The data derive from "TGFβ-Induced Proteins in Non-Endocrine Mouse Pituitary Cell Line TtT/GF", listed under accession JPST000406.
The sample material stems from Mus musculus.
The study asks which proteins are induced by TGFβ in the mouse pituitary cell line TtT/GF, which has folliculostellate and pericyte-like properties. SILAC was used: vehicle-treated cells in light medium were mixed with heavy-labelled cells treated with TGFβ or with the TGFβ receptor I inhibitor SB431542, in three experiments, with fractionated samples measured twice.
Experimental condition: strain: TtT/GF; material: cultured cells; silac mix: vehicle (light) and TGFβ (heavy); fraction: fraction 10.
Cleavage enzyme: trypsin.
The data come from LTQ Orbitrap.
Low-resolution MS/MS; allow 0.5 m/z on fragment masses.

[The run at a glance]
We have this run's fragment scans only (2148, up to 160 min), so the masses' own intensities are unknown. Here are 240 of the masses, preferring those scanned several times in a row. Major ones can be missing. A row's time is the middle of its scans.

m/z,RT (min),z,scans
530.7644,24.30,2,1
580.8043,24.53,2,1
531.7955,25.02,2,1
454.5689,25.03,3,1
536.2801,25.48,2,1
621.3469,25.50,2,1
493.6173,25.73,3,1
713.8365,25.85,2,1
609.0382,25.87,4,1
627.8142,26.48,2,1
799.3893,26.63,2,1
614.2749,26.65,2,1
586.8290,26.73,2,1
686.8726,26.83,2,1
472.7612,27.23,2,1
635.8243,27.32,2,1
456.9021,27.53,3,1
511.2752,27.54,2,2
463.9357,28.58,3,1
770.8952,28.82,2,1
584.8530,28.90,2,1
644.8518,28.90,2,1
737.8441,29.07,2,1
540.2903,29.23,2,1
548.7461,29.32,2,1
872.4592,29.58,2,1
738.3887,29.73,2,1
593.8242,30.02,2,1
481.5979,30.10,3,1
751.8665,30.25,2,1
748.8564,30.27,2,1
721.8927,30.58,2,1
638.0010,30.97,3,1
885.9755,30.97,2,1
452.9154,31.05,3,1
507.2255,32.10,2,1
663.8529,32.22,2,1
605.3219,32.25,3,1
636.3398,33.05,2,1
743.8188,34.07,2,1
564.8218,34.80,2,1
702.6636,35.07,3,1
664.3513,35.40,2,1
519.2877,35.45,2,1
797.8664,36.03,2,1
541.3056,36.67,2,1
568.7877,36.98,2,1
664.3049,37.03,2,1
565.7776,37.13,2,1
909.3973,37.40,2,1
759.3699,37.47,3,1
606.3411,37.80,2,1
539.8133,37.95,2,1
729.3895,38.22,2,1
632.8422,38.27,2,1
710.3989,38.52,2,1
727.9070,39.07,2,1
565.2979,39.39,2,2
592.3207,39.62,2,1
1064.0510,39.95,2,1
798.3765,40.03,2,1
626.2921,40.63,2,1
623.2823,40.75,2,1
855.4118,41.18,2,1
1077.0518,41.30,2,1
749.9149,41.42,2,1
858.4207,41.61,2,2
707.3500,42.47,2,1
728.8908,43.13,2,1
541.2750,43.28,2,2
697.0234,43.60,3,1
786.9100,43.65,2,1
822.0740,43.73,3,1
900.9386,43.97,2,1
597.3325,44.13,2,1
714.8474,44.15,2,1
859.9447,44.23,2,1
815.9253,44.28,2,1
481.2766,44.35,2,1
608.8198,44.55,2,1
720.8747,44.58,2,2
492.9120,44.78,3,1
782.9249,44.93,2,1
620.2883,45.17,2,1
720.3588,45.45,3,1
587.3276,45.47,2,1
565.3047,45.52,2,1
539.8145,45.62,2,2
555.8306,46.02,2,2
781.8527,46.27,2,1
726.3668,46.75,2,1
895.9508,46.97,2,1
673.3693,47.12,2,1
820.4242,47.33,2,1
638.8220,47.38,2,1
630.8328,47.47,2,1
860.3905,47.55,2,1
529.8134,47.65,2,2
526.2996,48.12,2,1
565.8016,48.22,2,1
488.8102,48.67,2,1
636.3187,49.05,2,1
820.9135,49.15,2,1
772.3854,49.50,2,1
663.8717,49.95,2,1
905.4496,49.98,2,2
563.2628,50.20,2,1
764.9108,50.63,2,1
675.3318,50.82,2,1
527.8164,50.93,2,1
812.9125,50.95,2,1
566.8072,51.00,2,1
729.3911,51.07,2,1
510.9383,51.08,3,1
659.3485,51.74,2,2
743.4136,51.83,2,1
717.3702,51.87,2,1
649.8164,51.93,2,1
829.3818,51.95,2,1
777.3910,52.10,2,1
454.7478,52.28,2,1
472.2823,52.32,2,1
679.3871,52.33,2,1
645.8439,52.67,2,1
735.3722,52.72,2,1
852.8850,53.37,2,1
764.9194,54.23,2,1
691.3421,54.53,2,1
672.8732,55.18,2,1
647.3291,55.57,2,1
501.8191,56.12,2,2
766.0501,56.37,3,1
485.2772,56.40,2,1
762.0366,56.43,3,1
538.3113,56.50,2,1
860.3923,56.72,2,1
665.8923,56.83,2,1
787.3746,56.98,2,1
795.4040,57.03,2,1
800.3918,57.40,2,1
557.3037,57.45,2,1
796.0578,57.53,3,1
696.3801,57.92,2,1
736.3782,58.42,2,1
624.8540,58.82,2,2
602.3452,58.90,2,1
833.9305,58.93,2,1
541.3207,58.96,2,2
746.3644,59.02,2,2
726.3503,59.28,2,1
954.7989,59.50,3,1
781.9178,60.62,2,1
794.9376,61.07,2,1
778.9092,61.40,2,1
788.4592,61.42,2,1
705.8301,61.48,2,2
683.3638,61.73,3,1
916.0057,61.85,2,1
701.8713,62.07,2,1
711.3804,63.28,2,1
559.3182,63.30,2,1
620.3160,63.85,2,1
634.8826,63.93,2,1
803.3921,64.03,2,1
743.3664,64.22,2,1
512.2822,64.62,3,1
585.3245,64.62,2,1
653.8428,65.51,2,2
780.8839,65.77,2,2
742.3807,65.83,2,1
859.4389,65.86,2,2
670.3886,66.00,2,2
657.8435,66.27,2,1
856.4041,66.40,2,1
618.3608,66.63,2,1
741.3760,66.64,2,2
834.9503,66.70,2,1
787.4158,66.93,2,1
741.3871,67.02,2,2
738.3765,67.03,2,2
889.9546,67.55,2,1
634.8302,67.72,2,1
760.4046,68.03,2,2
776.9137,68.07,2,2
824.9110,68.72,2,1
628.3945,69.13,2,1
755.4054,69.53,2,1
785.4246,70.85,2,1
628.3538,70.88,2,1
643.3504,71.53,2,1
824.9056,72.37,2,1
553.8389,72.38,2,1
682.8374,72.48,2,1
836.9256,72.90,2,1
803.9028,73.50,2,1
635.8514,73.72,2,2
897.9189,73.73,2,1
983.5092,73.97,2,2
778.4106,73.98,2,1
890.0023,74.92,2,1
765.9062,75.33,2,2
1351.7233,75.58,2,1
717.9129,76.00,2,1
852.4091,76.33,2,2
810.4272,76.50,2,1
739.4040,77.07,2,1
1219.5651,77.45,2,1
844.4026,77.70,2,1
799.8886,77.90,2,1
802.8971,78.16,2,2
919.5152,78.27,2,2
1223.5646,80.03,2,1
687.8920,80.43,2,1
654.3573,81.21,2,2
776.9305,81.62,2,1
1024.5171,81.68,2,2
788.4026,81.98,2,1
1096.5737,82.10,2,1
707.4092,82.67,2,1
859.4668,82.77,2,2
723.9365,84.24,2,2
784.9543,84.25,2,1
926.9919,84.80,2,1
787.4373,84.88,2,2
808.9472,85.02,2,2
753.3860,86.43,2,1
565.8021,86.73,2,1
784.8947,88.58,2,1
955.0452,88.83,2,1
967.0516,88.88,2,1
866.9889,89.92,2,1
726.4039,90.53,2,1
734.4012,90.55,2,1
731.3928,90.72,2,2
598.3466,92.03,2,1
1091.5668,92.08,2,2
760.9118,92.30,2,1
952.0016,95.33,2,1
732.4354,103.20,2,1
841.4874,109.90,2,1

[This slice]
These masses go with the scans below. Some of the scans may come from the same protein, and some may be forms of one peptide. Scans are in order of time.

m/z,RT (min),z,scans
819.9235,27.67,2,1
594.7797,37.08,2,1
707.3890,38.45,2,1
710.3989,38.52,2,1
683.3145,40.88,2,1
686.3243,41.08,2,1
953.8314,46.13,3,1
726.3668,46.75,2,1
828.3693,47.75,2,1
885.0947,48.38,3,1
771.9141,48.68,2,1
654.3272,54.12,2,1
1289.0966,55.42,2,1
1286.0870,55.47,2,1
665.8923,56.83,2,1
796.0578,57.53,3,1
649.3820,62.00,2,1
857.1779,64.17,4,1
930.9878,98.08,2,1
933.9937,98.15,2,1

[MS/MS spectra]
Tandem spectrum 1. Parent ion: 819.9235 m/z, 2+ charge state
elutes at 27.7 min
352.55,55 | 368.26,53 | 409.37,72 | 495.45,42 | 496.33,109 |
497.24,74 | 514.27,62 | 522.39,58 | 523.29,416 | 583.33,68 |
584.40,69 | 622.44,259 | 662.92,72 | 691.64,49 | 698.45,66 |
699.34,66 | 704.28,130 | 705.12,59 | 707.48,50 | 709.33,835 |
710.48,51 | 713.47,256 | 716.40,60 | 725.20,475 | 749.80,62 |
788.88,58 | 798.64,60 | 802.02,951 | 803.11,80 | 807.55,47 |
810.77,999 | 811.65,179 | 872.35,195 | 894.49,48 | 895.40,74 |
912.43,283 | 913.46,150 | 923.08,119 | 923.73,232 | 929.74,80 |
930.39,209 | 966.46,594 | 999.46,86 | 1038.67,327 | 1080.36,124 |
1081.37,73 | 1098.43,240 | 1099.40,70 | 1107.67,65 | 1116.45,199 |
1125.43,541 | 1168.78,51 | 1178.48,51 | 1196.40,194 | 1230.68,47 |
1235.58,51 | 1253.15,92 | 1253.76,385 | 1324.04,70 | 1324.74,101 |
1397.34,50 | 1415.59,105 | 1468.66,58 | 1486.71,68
Ion assignments: y4 = 409.37; y5 +N = 523.29; y6 +V = 622.44; y7 +S = 709.33; y9 +TL = 923.73; y10 +D = 1038.67; y11 +S = 1125.43; y12 +A = 1196.40; y13 +G = 1253.76; y14 +A = 1324.74; y14²⁺ = 662.92; y15²⁺ +T = 713.47; b6 = 514.27; b8 +SD = 716.40; b10 +TL = 930.39; b12 +SV = 1116.45; b13 +N = 1230.68; b15 +GQ = 1415.59; b16 +A = 1486.71; y12-H2O = 1178.48; y13-H2O = 1235.58; y15-H2O²⁺ = 704.28; b4-H2O = 368.26; b6-H2O = 496.33; b7-H2O = 583.33; b7-NH3 = 584.40; b8-H2O = 698.45; b8-NH3 = 699.34; b10-H2O = 912.43; b11-H2O = 999.46; b12-H2O = 1098.43; b16-H2O = 1468.66; parent-H2O²⁺ = 810.77; y7 M+1 = 710.48
ID: VNTAGASDTLSVNGQAK(+6)
Estimated confidence: 99%
Other contenders: none close
Source protein: Golgi resident protein GCP60 (Acbd3, Q8BMP6)

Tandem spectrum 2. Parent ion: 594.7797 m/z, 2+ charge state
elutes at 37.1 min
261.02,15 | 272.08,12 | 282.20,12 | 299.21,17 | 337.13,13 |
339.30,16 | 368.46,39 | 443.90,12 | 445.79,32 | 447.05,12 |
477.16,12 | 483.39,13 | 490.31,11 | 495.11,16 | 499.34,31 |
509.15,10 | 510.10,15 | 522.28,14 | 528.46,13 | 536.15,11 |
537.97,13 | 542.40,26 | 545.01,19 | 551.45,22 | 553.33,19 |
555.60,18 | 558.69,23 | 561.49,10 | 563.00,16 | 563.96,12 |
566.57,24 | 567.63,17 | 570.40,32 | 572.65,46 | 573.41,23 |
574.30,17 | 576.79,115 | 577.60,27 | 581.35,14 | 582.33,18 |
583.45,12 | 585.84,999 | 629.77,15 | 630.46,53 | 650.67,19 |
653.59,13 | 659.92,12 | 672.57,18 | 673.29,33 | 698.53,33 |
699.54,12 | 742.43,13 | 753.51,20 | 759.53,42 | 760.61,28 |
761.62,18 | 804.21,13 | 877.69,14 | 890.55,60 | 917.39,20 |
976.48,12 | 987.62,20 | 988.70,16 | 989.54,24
Ion assignments: y3 +SQK(+6) = 368.46; y4 +M = 499.34; y5 +M = 630.46; y6 +E = 759.53; y7²⁺ +M = 445.79; y8 +V = 989.54; b5-NH3 = 542.40; b6-NH3 = 673.29; parent-H2O²⁺ = 585.84
ID: QAVMEMMSQK(+6)
Estimated confidence: 99%
Other contenders: none close
Source protein: Prefoldin subunit 5 (Pfdn5, Q9WU28)

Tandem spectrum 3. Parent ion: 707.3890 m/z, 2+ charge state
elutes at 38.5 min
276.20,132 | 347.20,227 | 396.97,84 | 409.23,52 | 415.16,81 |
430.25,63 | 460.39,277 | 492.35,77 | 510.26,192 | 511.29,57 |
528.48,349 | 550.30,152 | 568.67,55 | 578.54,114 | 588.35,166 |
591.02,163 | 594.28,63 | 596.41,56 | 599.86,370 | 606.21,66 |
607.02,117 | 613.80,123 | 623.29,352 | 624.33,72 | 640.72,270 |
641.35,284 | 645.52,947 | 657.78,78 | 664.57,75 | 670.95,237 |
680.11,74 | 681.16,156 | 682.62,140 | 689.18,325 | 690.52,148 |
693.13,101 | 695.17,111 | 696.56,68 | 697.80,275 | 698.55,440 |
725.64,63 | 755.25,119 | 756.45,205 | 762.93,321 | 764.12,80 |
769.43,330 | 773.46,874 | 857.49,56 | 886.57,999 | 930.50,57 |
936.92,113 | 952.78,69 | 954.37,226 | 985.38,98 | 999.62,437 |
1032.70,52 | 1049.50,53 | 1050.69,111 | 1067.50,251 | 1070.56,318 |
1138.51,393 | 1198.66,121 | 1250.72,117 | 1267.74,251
Ion assignments: y2 +EK = 276.20; y3 +A = 347.20; y4 +L = 460.39; y5 +Q = 588.35; y6 +G = 645.52; y7 +Q = 773.46; y8 +L = 886.57; y9 +L = 999.62; y10 +A = 1070.56; y11 +Q = 1198.66; y11²⁺ = 599.86; b4 = 415.16; b5 +L = 528.48; b6 +L = 641.35; b7 +Q = 769.43; b9 +GQ = 954.37; b10 +L = 1067.50; b11 +A = 1138.51; b12 +E = 1267.74; y7-NH3 = 756.45; y11-H2O²⁺ = 591.02; b5-H2O = 510.26; b6-H2O = 623.29; b10-H2O = 1049.50; b10-NH3 = 1050.69; b12-NH3 = 1250.72; parent-H2O²⁺ = 698.55
ID: SQQALLQGQLAEK
Estimated confidence: 99%
Other contenders: none close
Source protein: General vesicular transport factor p115 (Uso1, Q9Z1Z0)

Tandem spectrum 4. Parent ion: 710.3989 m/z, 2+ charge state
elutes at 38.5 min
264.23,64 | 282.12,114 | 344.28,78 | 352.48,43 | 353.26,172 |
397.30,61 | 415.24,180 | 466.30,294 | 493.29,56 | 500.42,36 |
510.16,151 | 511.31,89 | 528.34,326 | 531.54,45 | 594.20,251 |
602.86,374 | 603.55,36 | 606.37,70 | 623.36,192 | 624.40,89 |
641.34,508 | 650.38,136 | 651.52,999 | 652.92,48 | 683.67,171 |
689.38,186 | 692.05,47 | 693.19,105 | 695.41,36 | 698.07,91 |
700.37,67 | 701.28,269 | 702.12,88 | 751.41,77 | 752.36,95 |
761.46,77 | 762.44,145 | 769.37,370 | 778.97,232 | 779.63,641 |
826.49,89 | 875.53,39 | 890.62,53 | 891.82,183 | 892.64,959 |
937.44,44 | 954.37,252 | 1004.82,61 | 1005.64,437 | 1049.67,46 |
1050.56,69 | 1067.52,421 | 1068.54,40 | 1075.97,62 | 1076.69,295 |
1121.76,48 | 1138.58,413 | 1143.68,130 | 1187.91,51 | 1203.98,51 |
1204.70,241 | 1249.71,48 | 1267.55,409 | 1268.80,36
Compared with scan 3, the neutral mass is about 6.02 Da heavier. Recurring here: scan 3's b4, b5, b6, b7, b9, b10, b11 and b12. Shifted by that mass: that scan's y2 to 282.12, y3 to 353.26, y4 to 466.30, y5 to 594.20, y6 to 651.52.
Ion assignments: y2 +EK(+6) = 282.12; y3 +A = 353.26; y4 +L = 466.30; y5 +Q = 594.20; y6 +G = 651.52; y7 +Q = 779.63; y8 +L = 892.64; y9 +L = 1005.64; y10 +A = 1076.69; y11 +Q = 1204.70; y11²⁺ = 602.86; b3 +SQQ = 344.28; b4 +A = 415.24; b5 +L = 528.34; b6 +L = 641.34; b7 +Q = 769.37; b8 +G = 826.49; b9 +Q = 954.37; b10 +L = 1067.52; b11 +A = 1138.58; b12 +E = 1267.55; y2-H2O = 264.23; y7-H2O = 761.46; y7-NH3 = 762.44; y8-NH3 = 875.53; b4-H2O = 397.30; b5-H2O = 510.16; b6-H2O = 623.36; b7-H2O = 751.41; b7-NH3 = 752.36; b9-NH3 = 937.44; b10-H2O = 1049.67; b10-NH3 = 1050.56; b11-NH3 = 1121.76; b12-H2O = 1249.71; a5 = 500.42; parent-H2O²⁺ = 701.28; b10 M+1 = 1068.54
ID: SQQALLQGQLAEK(+6)
Estimated confidence: 99%
Other contenders: none close
Source protein: General vesicular transport factor p115 (Uso1, Q9Z1Z0)

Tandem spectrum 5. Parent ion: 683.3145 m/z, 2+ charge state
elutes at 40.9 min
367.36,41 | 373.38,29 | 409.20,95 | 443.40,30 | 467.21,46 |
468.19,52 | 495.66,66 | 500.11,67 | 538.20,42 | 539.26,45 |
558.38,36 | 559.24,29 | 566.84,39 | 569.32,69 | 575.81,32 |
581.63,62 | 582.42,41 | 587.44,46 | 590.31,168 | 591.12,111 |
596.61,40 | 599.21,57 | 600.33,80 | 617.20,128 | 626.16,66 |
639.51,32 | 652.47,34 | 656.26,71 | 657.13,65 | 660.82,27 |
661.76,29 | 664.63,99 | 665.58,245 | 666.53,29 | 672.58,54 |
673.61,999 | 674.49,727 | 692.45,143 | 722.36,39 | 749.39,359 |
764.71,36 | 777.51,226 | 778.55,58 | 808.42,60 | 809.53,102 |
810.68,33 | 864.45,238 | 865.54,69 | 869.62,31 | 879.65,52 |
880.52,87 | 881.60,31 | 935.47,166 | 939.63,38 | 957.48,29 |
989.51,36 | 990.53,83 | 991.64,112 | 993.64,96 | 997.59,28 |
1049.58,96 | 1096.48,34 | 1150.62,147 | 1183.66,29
Ion assignments: y3 +SFR = 409.20; y4 +E = 538.20; y6 +PG = 692.45; y7 +G = 749.39; y8 +W = 935.47; y9 +N = 1049.58; y10 +T = 1150.62; b5 = 617.20; b9 = 957.48; b5-H2O = 599.21; b5-NH3 = 600.33; b6-H2O = 656.26
ID: SQTNWGPGESFR
Estimated confidence: 99%
Other contenders: none close
Source protein: Lamin-B2 (Lmnb2, P21619)

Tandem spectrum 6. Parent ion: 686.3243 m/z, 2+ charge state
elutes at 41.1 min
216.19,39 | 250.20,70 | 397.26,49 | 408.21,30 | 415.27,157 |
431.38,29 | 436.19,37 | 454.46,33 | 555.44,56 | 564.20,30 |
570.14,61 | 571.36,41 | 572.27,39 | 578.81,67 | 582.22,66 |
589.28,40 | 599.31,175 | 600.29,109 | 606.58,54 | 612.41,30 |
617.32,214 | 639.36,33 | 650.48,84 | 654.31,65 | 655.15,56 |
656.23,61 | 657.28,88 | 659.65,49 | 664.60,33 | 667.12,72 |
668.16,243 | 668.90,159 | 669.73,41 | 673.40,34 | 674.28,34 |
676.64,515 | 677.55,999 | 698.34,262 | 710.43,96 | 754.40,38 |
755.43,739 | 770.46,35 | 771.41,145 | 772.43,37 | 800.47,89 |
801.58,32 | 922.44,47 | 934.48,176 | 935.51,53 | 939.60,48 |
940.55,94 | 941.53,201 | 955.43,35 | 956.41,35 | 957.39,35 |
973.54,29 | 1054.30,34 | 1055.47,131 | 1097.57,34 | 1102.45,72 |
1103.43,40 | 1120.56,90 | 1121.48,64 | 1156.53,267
Compared with scan 5, the neutral mass is about 6.02 Da heavier. Recurring here: that scan's b5. Moved by the same mass: scan 5's y3 to 415.27, y6 to 698.34, y7 to 755.43, y8 to 941.53, y9 to 1055.47.
Ion assignments: y3 +SFR(+6) = 415.27; y6 +PGE = 698.34; y7 +G = 755.43; y8 +W = 941.53; y9 +N = 1055.47; y10 +T = 1156.53; y10²⁺ = 578.81; b2 +SQ = 216.19; b5 +TNW = 617.32; b6 +G = 674.28; b7 +P = 771.41; y3-H2O = 397.26; b5-H2O = 599.31; b6-H2O = 656.23; b6-NH3 = 657.28; b7-NH3 = 754.40; a5 = 589.28; parent-H2O²⁺ = 677.55; b7 M+1 = 772.43
ID: SQTNWGPGESFR(+6)
Estimated confidence: 99%
Other contenders: none close
Source protein: Lamin-B2 (Lmnb2, P21619)

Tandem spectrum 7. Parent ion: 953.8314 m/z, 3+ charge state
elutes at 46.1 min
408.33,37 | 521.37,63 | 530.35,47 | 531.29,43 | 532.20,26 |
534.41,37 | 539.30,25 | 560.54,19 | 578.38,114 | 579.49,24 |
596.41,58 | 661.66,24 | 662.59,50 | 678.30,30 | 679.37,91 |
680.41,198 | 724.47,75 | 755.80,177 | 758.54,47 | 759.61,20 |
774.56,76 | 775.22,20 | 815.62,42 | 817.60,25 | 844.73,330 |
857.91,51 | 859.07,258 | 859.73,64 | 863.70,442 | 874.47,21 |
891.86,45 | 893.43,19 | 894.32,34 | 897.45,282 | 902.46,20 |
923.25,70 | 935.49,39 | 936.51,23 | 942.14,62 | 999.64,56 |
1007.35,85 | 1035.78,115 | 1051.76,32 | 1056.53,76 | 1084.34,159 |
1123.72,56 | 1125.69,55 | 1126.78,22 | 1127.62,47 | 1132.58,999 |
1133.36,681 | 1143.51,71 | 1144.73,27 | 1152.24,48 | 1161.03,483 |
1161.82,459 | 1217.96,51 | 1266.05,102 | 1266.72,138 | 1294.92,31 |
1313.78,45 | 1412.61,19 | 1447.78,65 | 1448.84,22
Ion assignments: y8 = 758.54; y9 +G = 815.62; y10 +S = 902.46; y11 +P = 999.64; y12 +G = 1056.53; y13 +A = 1127.62; y15 +GE = 1313.78; y16 +K(+6) = 1447.78; y16²⁺ = 724.47; y19²⁺ +PGD = 859.07; y21²⁺ +GA = 923.25; y23²⁺ +PA = 1007.35; y24²⁺ +G = 1035.78; y25²⁺ +P = 1084.34; y26²⁺ +P = 1132.58; y26³⁺ = 755.80; y27²⁺ +G = 1161.03; y29²⁺ +PI = 1266.05; y29³⁺ = 844.73; y30²⁺ +G = 1294.92; y30³⁺ = 863.70; y31³⁺ +T = 897.45; b6 = 539.30; b7 +G = 596.41; b14 = 1143.51; b17 +PGD = 1412.61; b25²⁺ = 1051.76; b6-H2O = 521.37; b7-H2O = 578.38; b7-H2O M+1 = 579.49; y8 M+1 = 759.61; y16 M+1 = 1448.84
ID: GLTGPIGPPGPAGAPGDK(+6)GEAGPSGPPGPTGAR(+6)
Estimated confidence: 99%
Other contenders: none close
Source protein: Collagen alpha-1(I) chain (Col1a1, P11087)

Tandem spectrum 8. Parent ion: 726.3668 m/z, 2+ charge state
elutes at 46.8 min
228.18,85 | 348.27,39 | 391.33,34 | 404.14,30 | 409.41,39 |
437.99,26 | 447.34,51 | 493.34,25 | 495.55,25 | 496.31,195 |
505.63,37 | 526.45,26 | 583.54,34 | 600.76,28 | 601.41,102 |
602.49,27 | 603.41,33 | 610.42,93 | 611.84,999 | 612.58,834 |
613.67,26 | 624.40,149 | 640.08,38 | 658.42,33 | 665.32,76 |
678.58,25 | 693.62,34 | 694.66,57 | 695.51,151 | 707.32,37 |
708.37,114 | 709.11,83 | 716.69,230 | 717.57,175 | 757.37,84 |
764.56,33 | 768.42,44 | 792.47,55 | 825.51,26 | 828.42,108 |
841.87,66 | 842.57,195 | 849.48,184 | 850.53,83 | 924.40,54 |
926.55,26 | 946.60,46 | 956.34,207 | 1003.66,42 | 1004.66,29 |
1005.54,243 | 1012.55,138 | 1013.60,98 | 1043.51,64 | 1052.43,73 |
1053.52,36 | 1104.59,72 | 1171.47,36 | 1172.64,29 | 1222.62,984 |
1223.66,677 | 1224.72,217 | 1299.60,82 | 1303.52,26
Ion assignments: y3 +QQK(+6) = 409.41; y4 +S = 496.31; y5 +Q = 624.40; y6 +A = 695.51; y7 +F = 842.57; y8 +Y = 1005.54; y9 +V = 1104.59; b4 = 447.34; b5 +Y = 610.42; b6 +F = 757.37; b7 +A = 828.42; b8 +Q = 956.34; b9 +S = 1043.51; b10 +Q = 1171.47; b11 +Q = 1299.60; y3-H2O = 391.33; y7-NH3 = 825.51; b10 M+1 = 1172.64
ID: FAEVYFAQSQQK(+6)
Estimated confidence: 99%
Other contenders: none close
Source protein: Malectin (Mlec, Q6ZQI3)

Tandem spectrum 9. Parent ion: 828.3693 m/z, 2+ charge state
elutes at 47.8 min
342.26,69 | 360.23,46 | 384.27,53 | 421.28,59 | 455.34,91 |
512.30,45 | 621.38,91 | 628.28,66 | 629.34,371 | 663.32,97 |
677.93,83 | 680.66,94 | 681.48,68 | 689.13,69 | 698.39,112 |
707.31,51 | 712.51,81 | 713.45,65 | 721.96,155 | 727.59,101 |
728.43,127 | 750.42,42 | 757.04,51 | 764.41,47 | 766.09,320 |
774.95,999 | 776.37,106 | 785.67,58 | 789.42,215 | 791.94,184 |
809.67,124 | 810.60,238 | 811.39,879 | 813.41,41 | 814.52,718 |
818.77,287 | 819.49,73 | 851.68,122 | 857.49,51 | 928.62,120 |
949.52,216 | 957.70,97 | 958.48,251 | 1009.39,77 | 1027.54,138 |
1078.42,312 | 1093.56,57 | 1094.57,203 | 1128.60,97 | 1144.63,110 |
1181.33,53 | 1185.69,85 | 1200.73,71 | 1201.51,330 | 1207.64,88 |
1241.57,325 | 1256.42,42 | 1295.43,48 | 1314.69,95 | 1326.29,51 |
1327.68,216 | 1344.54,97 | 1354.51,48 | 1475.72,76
Ion assignments: y5 = 629.34; y6 +C(cam) = 789.42; y7 +C(cam) = 949.52; y8 +E = 1078.42; y9 +Y = 1241.57; y9²⁺ = 621.38; y10 +L = 1354.51; y10²⁺ = 677.93; y11²⁺ +V = 727.59; b6 = 707.31; b8 +C(cam)C(cam) = 1027.54; b11 +PGY = 1344.54; b12 +M = 1475.72; b8-H2O = 1009.39; parent-H2O²⁺ = 819.49
ID: TTVLYEC(cam)C(cam)PGYMR(+6)
Estimated confidence: 99%
Other contenders: none close
Source protein: Periostin (Postn, Q62009)

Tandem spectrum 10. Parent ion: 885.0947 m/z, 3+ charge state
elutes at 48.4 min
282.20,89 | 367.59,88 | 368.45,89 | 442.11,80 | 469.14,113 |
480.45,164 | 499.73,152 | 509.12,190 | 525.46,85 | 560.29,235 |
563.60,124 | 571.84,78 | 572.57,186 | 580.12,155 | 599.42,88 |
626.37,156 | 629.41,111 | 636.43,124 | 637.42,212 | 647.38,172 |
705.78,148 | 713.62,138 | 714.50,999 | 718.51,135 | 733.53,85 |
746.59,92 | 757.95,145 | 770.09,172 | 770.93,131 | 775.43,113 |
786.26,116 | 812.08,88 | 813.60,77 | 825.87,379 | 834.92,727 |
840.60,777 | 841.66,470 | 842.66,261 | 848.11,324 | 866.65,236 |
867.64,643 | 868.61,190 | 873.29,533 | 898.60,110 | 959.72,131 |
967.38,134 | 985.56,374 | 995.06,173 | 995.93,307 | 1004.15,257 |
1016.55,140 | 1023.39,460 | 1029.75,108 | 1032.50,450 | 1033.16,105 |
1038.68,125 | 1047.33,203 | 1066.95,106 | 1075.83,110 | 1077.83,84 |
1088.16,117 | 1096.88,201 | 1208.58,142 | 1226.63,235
Ion assignments: y6 = 560.29; y8 +AS = 718.51; y9 +G = 775.43; y11²⁺ +PS = 480.45; y12 +G = 1016.55; y14²⁺ +EQ = 637.42; y16²⁺ +PG = 714.50; y17²⁺ +S = 757.95; y19²⁺ +PG = 834.92; y24²⁺ = 1032.50; y25²⁺ +Q = 1096.88; b11 = 985.56; b14 +PGS = 1226.63; b19²⁺ = 848.11; b14-H2O = 1208.58; b17-H2O²⁺ = 746.59; b24-H2O²⁺ = 1038.68; a9 = 813.60; b7-H2O or y7-H2O = 629.41; y7 or b7 = 647.38; y11 or b22-H2O²⁺ = 959.72; b23-H2O²⁺ or y23-H2O²⁺ = 995.06; y23²⁺ or b23²⁺ = 1004.15
ID: GFSGLQGPPGSPGSPGEQGPSGASGPAGPR(+6)
Estimated confidence: 99%
Other contenders: none close
Source protein: Collagen alpha-1(I) chain (Col1a1, P11087)

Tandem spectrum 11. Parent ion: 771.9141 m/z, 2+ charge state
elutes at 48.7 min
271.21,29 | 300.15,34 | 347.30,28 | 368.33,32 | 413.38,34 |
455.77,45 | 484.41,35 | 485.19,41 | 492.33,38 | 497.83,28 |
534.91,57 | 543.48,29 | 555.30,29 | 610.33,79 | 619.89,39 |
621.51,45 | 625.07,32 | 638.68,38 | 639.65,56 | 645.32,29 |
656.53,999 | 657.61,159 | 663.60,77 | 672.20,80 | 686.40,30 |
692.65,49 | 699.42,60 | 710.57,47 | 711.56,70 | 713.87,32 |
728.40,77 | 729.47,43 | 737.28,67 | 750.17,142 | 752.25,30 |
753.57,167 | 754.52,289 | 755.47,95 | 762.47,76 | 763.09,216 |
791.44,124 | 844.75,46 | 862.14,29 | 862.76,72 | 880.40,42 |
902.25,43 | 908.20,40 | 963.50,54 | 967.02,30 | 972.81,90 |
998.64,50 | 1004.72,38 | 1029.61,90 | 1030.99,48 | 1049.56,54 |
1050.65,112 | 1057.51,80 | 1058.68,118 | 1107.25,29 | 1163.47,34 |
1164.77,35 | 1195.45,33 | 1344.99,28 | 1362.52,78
Ion assignments: y5 = 663.60; y6 +Q = 791.44; y8 +TA = 963.50; y9 +S = 1050.65; b7 = 752.25; b8 +Q = 880.40; y5-H2O = 645.32; parent-H2O²⁺ = 763.09
ID: YSELSTAQQQLIR(+6)
Estimated confidence: 90%
Other contenders: none close
Source protein: Exportin-T (Xpot, Q9CRT8)

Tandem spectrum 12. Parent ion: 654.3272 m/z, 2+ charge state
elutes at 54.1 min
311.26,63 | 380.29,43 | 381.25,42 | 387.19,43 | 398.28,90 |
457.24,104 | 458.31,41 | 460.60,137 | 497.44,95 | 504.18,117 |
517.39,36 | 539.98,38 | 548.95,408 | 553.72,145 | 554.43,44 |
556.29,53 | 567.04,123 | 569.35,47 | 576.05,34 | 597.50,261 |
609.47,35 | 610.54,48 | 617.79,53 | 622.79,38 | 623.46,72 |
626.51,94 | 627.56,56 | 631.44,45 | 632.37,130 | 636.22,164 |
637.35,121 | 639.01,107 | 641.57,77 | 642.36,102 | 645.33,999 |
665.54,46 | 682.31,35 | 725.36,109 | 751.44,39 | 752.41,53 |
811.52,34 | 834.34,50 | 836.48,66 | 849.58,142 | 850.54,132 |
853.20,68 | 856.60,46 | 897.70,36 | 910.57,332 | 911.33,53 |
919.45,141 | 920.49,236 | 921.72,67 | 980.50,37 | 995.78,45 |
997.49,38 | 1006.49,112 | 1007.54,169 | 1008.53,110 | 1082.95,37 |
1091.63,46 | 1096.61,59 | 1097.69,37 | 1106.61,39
Ion assignments: y3 +TGK(+6) = 311.26; y4 +W = 497.44; y5 +E = 626.51; y6 +V = 725.36; y8 +GQ = 910.57; y9 +W = 1096.61; y9²⁺ = 548.95; y10²⁺ +P = 597.50; b3 +NPW = 398.28; b6 +GQV = 682.31; b7 +E = 811.52; b8 +W = 997.49; y5-NH3 = 609.47; y7-NH3 = 836.48; b3-H2O = 380.29; b8-NH3 = 980.50; parent-H2O²⁺ = 645.33; y9 M+1 = 1097.69
ID: NPWGQVEWTGK(+6)
Estimated confidence: 99%
Other contenders: none close
Source protein: Calpain-2 catalytic subunit (Capn2, O08529)

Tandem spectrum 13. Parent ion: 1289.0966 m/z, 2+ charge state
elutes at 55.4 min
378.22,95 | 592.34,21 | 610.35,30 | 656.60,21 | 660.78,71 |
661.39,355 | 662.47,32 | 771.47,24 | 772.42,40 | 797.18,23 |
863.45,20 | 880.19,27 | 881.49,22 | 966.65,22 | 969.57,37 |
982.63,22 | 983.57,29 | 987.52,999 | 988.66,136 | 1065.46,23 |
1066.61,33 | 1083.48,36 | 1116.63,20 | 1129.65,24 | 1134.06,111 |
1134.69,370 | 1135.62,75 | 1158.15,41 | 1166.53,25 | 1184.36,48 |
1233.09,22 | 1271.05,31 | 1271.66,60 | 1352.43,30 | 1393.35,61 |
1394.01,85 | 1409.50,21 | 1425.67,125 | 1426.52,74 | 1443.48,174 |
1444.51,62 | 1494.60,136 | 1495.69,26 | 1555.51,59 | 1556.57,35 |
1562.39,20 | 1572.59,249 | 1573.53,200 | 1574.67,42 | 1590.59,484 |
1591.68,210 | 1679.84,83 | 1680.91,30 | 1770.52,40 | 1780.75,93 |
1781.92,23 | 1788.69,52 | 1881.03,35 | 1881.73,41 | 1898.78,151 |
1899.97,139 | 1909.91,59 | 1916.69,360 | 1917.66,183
Ion assignments: y3 +PQK(+6) = 378.22; y6 +PSV = 661.39; y9 +PTQ = 987.52; y10 +F = 1134.69; y12 +C(cam)V = 1394.01; y13 +T = 1494.60; y15 +GQ = 1679.84; y16 +T = 1780.75; y17 +E = 1909.91; y20²⁺ +C(cam)NM = 1158.15; b6 = 797.18; b9 +TGQ = 1083.48; b10 +T = 1184.36; b12 +C(cam)V = 1443.48; b13 +F = 1590.59; b15 +PT = 1788.69; b16 +Q = 1916.69; y7-H2O = 771.47; y7-NH3 = 772.42; y9-H2O = 969.57; y10-H2O = 1116.63; b7-H2O = 880.19; b9-H2O = 1065.46; b10-H2O = 1166.53; b12-H2O = 1425.67; b13-H2O = 1572.59; b16-H2O = 1898.78; y6 M+1 = 662.47; y9 M+1 = 988.66; y10 M+1 = 1135.62; b12 M+1 = 1444.51; y13 M+1 = 1495.69; b13 M+1 = 1591.68; y15 M+1 = 1680.91; y16 M+1 = 1781.92; b16-H2O M+1 = 1899.97; b16 M+1 = 1917.66
ID: VYC(cam)NMETGQTC(cam)VFPTQPSVPQK(+6)
Estimated confidence: 99%
Other contenders: none close
Source protein: Collagen alpha-1(I) chain (Col1a1, P11087)

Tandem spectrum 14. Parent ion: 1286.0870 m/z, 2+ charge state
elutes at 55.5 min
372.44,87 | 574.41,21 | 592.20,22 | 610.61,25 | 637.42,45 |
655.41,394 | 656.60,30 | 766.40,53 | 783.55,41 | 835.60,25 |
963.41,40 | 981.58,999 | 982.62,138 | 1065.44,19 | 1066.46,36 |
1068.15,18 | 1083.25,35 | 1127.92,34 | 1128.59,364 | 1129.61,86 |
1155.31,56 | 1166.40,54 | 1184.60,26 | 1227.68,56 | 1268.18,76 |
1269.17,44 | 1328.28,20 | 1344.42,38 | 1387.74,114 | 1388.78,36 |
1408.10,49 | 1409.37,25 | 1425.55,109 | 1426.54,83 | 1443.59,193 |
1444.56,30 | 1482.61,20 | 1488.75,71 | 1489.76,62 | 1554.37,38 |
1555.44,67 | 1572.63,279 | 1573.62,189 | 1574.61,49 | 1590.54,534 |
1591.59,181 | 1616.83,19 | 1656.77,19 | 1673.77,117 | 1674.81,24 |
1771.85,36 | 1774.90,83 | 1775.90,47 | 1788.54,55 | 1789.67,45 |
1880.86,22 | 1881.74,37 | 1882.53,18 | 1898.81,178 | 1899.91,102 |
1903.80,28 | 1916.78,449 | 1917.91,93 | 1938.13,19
Against scan 13, the neutral mass is about 6.02 Da lighter. Shared peaks include scan 13's b10, b12, b13 and b16. Shifted by that mass: scan 13's y6 to 655.41, y9 to 981.58, y10 to 1128.59, y12 to 1387.74, y13 to 1488.75.
Ion assignments: y6 = 655.41; y7 +Q = 783.55; y9 +PT = 981.58; y10 +F = 1128.59; y11 +V = 1227.68; y12 +C(cam) = 1387.74; y13 +T = 1488.75; y14 +Q = 1616.83; y15 +G = 1673.77; y16 +T = 1774.90; y17 +E = 1903.80; b10 = 1184.60; b11 +C(cam) = 1344.42; b12 +V = 1443.59; b13 +F = 1590.54; b16 +PTQ = 1916.78; y6-H2O = 637.42; y7-NH3 = 766.40; y15-NH3 = 1656.77; b9-H2O = 1065.44; b9-NH3 = 1066.46; b10-H2O = 1166.40; b12-H2O = 1425.55; b13-H2O = 1572.63; b15-NH3 = 1771.85; b16-H2O = 1898.81; y6 M+1 = 656.60; y9 M+1 = 982.62; y10 M+1 = 1129.61; y12 M+1 = 1388.78; b12 M+1 = 1444.56; y13 M+1 = 1489.76; b13 M+1 = 1591.59; y15 M+1 = 1674.81; y16 M+1 = 1775.90; b16-H2O M+1 = 1899.91; b16 M+1 = 1917.91
ID: VYC(cam)NMETGQTC(cam)VFPTQPSVPQK
Estimated confidence: 99%
Other contenders: none close
Source protein: Collagen alpha-1(I) chain (Col1a1, P11087)

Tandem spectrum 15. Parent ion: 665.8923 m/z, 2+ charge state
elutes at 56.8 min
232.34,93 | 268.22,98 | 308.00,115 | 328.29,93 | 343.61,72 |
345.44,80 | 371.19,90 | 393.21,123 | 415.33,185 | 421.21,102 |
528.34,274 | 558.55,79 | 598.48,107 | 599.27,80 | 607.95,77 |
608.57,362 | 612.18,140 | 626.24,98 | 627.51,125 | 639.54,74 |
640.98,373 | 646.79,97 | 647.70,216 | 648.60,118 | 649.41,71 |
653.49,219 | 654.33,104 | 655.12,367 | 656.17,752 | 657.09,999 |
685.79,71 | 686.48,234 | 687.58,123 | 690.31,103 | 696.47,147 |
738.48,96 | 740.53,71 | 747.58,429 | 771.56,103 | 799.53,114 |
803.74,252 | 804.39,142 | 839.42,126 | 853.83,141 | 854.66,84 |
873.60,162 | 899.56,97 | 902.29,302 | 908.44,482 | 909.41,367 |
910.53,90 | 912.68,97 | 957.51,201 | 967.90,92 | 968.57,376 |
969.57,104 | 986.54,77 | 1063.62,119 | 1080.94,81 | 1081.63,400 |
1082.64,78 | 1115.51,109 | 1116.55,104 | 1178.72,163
Ion assignments: y2 +DK(+6) = 268.22; y3 +F = 415.33; y4 +L = 528.34; y5 +V = 627.51; y6 +L = 740.53; y8 +NN = 968.57; y9 +L = 1081.63; y10²⁺ +K(+6) = 608.57; b9 = 1063.62; b10 +D = 1178.72; b6-H2O = 686.48; b8-NH3 = 899.56; parent-H2O²⁺ = 657.09; b6-H2O M+1 = 687.58; y8 M+1 = 969.57; y9 M+1 = 1082.64
ID: DK(+6)LNNLVLFDK(+6)
Estimated confidence: 99%
Other contenders: none close
Source protein: Small ribosomal subunit protein eS25 (Rps25, P62852)

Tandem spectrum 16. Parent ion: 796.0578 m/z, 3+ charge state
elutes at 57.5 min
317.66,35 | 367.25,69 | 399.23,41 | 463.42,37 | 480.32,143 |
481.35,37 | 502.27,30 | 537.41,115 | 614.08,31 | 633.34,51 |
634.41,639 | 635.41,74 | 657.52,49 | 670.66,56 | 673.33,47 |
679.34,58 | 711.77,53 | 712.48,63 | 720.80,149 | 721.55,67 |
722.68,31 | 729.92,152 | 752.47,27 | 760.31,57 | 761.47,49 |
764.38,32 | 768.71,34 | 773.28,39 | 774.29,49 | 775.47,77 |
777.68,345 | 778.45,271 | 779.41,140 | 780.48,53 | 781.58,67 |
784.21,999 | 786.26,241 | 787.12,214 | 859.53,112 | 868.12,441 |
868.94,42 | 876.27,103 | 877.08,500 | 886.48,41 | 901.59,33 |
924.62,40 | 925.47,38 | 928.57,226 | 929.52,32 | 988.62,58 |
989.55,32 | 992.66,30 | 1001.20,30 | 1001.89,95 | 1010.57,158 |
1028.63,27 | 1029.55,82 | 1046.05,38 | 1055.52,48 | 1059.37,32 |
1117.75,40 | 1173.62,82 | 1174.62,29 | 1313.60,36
Ion assignments: y3 +ADR(+6) = 367.25; y4 +I = 480.32; y5 +G = 537.41; y6 +P = 634.41; y7²⁺ +Y = 399.23; y8 +M = 928.57; y9 +T = 1029.55; y15²⁺ = 781.58; b8 = 924.62; b9 +M = 1055.52; b13²⁺ = 679.34; b14²⁺ +T = 729.92; b16²⁺ +MY = 877.08; b19²⁺ +PGI = 1010.57; b20²⁺ +A = 1046.05; b14-H2O²⁺ = 720.80; b16-H2O²⁺ = 868.12; b19-H2O²⁺ or b19-NH3²⁺ = 1001.89; y4 M+1 = 481.35; y6 M+1 = 635.41; y8 M+1 = 929.52
ID: K(+6)DLYANNVMSGGTTMYPGIADR(+6)
Estimated confidence: 99%
Other contenders: none close
Source protein: Actin, alpha skeletal muscle (Acta1, P68134)

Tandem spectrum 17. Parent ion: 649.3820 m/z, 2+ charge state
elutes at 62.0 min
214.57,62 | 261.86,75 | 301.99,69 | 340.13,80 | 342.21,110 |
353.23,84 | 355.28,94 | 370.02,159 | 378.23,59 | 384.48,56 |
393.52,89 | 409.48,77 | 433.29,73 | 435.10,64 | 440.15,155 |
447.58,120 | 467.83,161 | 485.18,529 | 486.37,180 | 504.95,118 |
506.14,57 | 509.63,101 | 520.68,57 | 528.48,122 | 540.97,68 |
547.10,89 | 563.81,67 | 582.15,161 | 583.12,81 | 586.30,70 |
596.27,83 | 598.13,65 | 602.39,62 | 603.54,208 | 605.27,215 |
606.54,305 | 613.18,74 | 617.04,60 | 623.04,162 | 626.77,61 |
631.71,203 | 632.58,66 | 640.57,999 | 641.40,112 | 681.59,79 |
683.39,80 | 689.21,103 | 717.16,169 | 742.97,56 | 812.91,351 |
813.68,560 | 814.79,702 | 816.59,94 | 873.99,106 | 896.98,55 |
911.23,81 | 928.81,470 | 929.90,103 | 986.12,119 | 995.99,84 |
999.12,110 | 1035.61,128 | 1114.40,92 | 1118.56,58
Ion assignments: y3 +VLR(+6) = 393.52; y5 +PI = 603.54; y7 +PI = 813.68; y8 +D = 928.81; b4 = 370.02; b5 +D = 485.18; b6 +P = 582.15; y5-NH3 = 586.30; b4-NH3 = 353.23; a4 = 342.21; parent-H2O²⁺ = 640.57; b5 M+1 = 486.37; b6 M+1 = 583.12; y8 M+1 = 929.90
ID: SPGQDPIPIVLR(+6)
Estimated confidence: 99%
Other contenders: none close
Source protein: Rho GTPase-activating protein 1 (Arhgap1, Q5FWK3)

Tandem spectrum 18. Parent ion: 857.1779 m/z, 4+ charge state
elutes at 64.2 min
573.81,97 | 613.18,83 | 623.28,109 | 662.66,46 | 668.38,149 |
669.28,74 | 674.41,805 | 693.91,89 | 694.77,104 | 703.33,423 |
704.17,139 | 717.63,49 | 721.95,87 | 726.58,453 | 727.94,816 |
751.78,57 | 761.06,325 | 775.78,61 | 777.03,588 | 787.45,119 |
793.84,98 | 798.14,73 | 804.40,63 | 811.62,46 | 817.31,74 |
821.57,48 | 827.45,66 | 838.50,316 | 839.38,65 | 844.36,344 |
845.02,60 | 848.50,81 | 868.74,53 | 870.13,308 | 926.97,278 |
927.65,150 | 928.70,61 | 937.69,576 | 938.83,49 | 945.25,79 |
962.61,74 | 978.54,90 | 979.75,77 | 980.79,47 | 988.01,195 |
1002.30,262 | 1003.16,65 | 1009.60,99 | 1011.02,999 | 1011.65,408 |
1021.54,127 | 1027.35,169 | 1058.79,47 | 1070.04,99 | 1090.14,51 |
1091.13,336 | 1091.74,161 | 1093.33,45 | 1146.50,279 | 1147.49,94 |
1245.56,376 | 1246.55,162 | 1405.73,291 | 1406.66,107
Ion assignments: y8 = 827.45; y14²⁺ = 726.58; y15²⁺ +T = 777.03; y16²⁺ +W = 870.13; y17²⁺ +N = 926.97; y18²⁺ +A = 962.61; y19²⁺ +P = 1011.02; y19³⁺ = 674.41; y20²⁺ +C(cam) = 1091.13; y20³⁺ = 727.94; y21³⁺ +V = 761.06; y26³⁺ = 945.25; y27³⁺ +V = 978.54; y29³⁺ +QF = 1070.04; b10 = 1146.50; b10²⁺ = 573.81; b11 +V = 1245.56; b11²⁺ = 623.28; b12 +C(cam) = 1405.73; b12²⁺ = 703.33; b13²⁺ +P = 751.78; b14²⁺ +A = 787.45; b15²⁺ +N = 844.36; b16²⁺ +W = 937.69; b17²⁺ +T = 988.01; y28³⁺ or b18-H2O²⁺ = 1027.35; b10 M+1 = 1147.49; b11 M+1 = 1246.55; b12 M+1 = 1406.66
ID: AFQFVETHGEVC(cam)PANWTPESPTIK(+6)PSPTASK(+6)
Estimated confidence: 99%
Other contenders: none close
Source protein: Thioredoxin-dependent peroxide reductase, mitochondrial (Prdx3, P20108)

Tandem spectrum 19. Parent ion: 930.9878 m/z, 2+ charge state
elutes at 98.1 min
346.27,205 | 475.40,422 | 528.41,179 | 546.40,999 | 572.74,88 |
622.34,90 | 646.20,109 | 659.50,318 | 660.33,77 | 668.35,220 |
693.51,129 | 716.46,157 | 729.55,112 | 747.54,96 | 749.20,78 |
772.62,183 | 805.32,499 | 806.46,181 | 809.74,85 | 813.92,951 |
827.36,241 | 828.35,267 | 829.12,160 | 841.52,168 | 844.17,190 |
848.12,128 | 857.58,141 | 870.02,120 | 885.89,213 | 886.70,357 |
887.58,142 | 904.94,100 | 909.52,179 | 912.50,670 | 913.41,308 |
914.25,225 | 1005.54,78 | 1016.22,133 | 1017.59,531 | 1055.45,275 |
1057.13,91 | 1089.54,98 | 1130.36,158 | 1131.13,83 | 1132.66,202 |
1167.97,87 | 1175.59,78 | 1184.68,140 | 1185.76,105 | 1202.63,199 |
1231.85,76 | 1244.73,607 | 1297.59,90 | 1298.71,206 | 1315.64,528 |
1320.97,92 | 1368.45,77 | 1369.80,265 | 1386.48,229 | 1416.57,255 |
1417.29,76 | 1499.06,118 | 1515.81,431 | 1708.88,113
Ion assignments: y3 +NGR = 346.27; y4 +E = 475.40; y6 +LA = 659.50; y7 +L = 772.62; y8 +N = 886.70; y9 +M = 1017.59; y11 +NL = 1244.73; y12 +A = 1315.64; y13 +T = 1416.57; y15²⁺ +PL = 813.92; y16²⁺ +S = 857.58; b10 = 1089.54; b11 +L = 1202.63; b14 +LAE = 1515.81; b8-NH3 = 827.36; b11-H2O = 1184.68; b13-NH3 = 1369.80; b5-H2O or y5-H2O = 528.41; y5 or b5 = 546.40; b12-NH3 or y12-NH3 = 1298.71; y6 M+1 = 660.33; y8 M+1 = 887.58; b11-H2O M+1 = 1185.76
ID: FSPLTANLMNLLAENGR
Estimated confidence: 99%
Other contenders: none close
Source protein: ATP synthase peripheral stalk subunit OSCP, mitochondrial (Atp5po, Q9DB20)

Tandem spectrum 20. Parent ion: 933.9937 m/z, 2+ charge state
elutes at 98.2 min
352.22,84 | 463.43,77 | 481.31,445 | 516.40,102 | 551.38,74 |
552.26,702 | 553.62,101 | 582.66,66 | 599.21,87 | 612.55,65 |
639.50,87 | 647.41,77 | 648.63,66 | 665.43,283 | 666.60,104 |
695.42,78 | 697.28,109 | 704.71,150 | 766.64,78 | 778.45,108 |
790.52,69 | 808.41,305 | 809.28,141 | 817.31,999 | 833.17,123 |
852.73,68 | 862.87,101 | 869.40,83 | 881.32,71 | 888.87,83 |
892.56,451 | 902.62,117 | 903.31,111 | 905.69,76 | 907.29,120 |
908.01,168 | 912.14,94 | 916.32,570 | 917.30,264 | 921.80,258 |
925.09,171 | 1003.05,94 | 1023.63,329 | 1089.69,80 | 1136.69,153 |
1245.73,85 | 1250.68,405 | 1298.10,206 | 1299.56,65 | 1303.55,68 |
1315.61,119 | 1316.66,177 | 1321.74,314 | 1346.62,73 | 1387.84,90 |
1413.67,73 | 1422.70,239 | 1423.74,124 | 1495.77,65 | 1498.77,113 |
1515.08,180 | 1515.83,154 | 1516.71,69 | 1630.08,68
Relative to scan 19, the neutral mass is about 6.01 Da heavier. The peaks in common include scan 19's b10. Moved by the same mass: that scan's y3 to 352.22, y4 to 481.31, y6 to 665.43, y7 to 778.45, y8 to 892.56.
Ion assignments: y3 +NGR(+6) = 352.22; y4 +E = 481.31; y5 +A = 552.26; y6 +L = 665.43; y7 +L = 778.45; y8 +N = 892.56; y9 +M = 1023.63; y10 +L = 1136.69; y11 +N = 1250.68; y12 +A = 1321.74; y13 +T = 1422.70; y15²⁺ +PL = 817.31; b10 = 1089.69; b12 +LL = 1315.61; y4-H2O = 463.43; y6-H2O = 647.41; b14-NH3 = 1498.77; parent-H2O²⁺ = 925.09; y6 M+1 = 666.60; y13 M+1 = 1423.74
ID: FSPLTANLMNLLAENGR(+6)
Estimated confidence: 99%
Other contenders: none close
Source protein: ATP synthase peripheral stalk subunit OSCP, mitochondrial (Atp5po, Q9DB20)

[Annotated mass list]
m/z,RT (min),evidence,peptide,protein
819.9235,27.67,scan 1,VNTAGASDTLSVNGQAK(+6),Acbd3
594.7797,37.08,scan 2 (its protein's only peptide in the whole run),QAVMEMMSQK(+6),Pfdn5 (rests on one peptide)
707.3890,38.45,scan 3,SQQALLQGQLAEK,Uso1
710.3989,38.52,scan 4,SQQALLQGQLAEK(+6),Uso1
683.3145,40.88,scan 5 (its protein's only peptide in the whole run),SQTNWGPGESFR,Lmnb2 (rests on one peptide)
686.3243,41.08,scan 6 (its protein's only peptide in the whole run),SQTNWGPGESFR(+6),Lmnb2 (rests on one peptide)
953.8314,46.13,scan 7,GLTGPIGPPGPAGAPGDK(+6)GEAGPSGPPGPTGAR(+6),Col1a1
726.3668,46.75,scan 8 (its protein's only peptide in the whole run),FAEVYFAQSQQK(+6),Mlec (rests on one peptide)
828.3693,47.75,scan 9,TTVLYEC(cam)C(cam)PGYMR(+6),Postn
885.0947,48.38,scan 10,GFSGLQGPPGSPGSPGEQGPSGASGPAGPR(+6),Col1a1
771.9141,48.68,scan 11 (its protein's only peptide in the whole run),YSELSTAQQQLIR(+6),Xpot (rests on one peptide)
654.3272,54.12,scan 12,NPWGQVEWTGK(+6),Capn2
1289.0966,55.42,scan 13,VYC(cam)NMETGQTC(cam)VFPTQPSVPQK(+6),Col1a1
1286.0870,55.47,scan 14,VYC(cam)NMETGQTC(cam)VFPTQPSVPQK,Col1a1
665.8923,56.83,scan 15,DK(+6)LNNLVLFDK(+6),Rps25
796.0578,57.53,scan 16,K(+6)DLYANNVMSGGTTMYPGIADR(+6),Acta1
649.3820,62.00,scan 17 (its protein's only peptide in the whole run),SPGQDPIPIVLR(+6),Arhgap1 (rests on one peptide)
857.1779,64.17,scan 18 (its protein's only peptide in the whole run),AFQFVETHGEVC(cam)PANWTPESPTIK(+6)PSPTASK(+6),Prdx3 (rests on one peptide)
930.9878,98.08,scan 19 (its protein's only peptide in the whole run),FSPLTANLMNLLAENGR,Atp5po (rests on one peptide)
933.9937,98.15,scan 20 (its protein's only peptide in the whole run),FSPLTANLMNLLAENGR(+6),Atp5po (rests on one peptide)

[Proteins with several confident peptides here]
- Scans 7, 10, 13 and 14: 3 peptides of Collagen alpha-1(I) chain (Col1a1, P11087). These scans cover residues 753-785, 1101-1130 and 1278-1299 of its 1453 residues.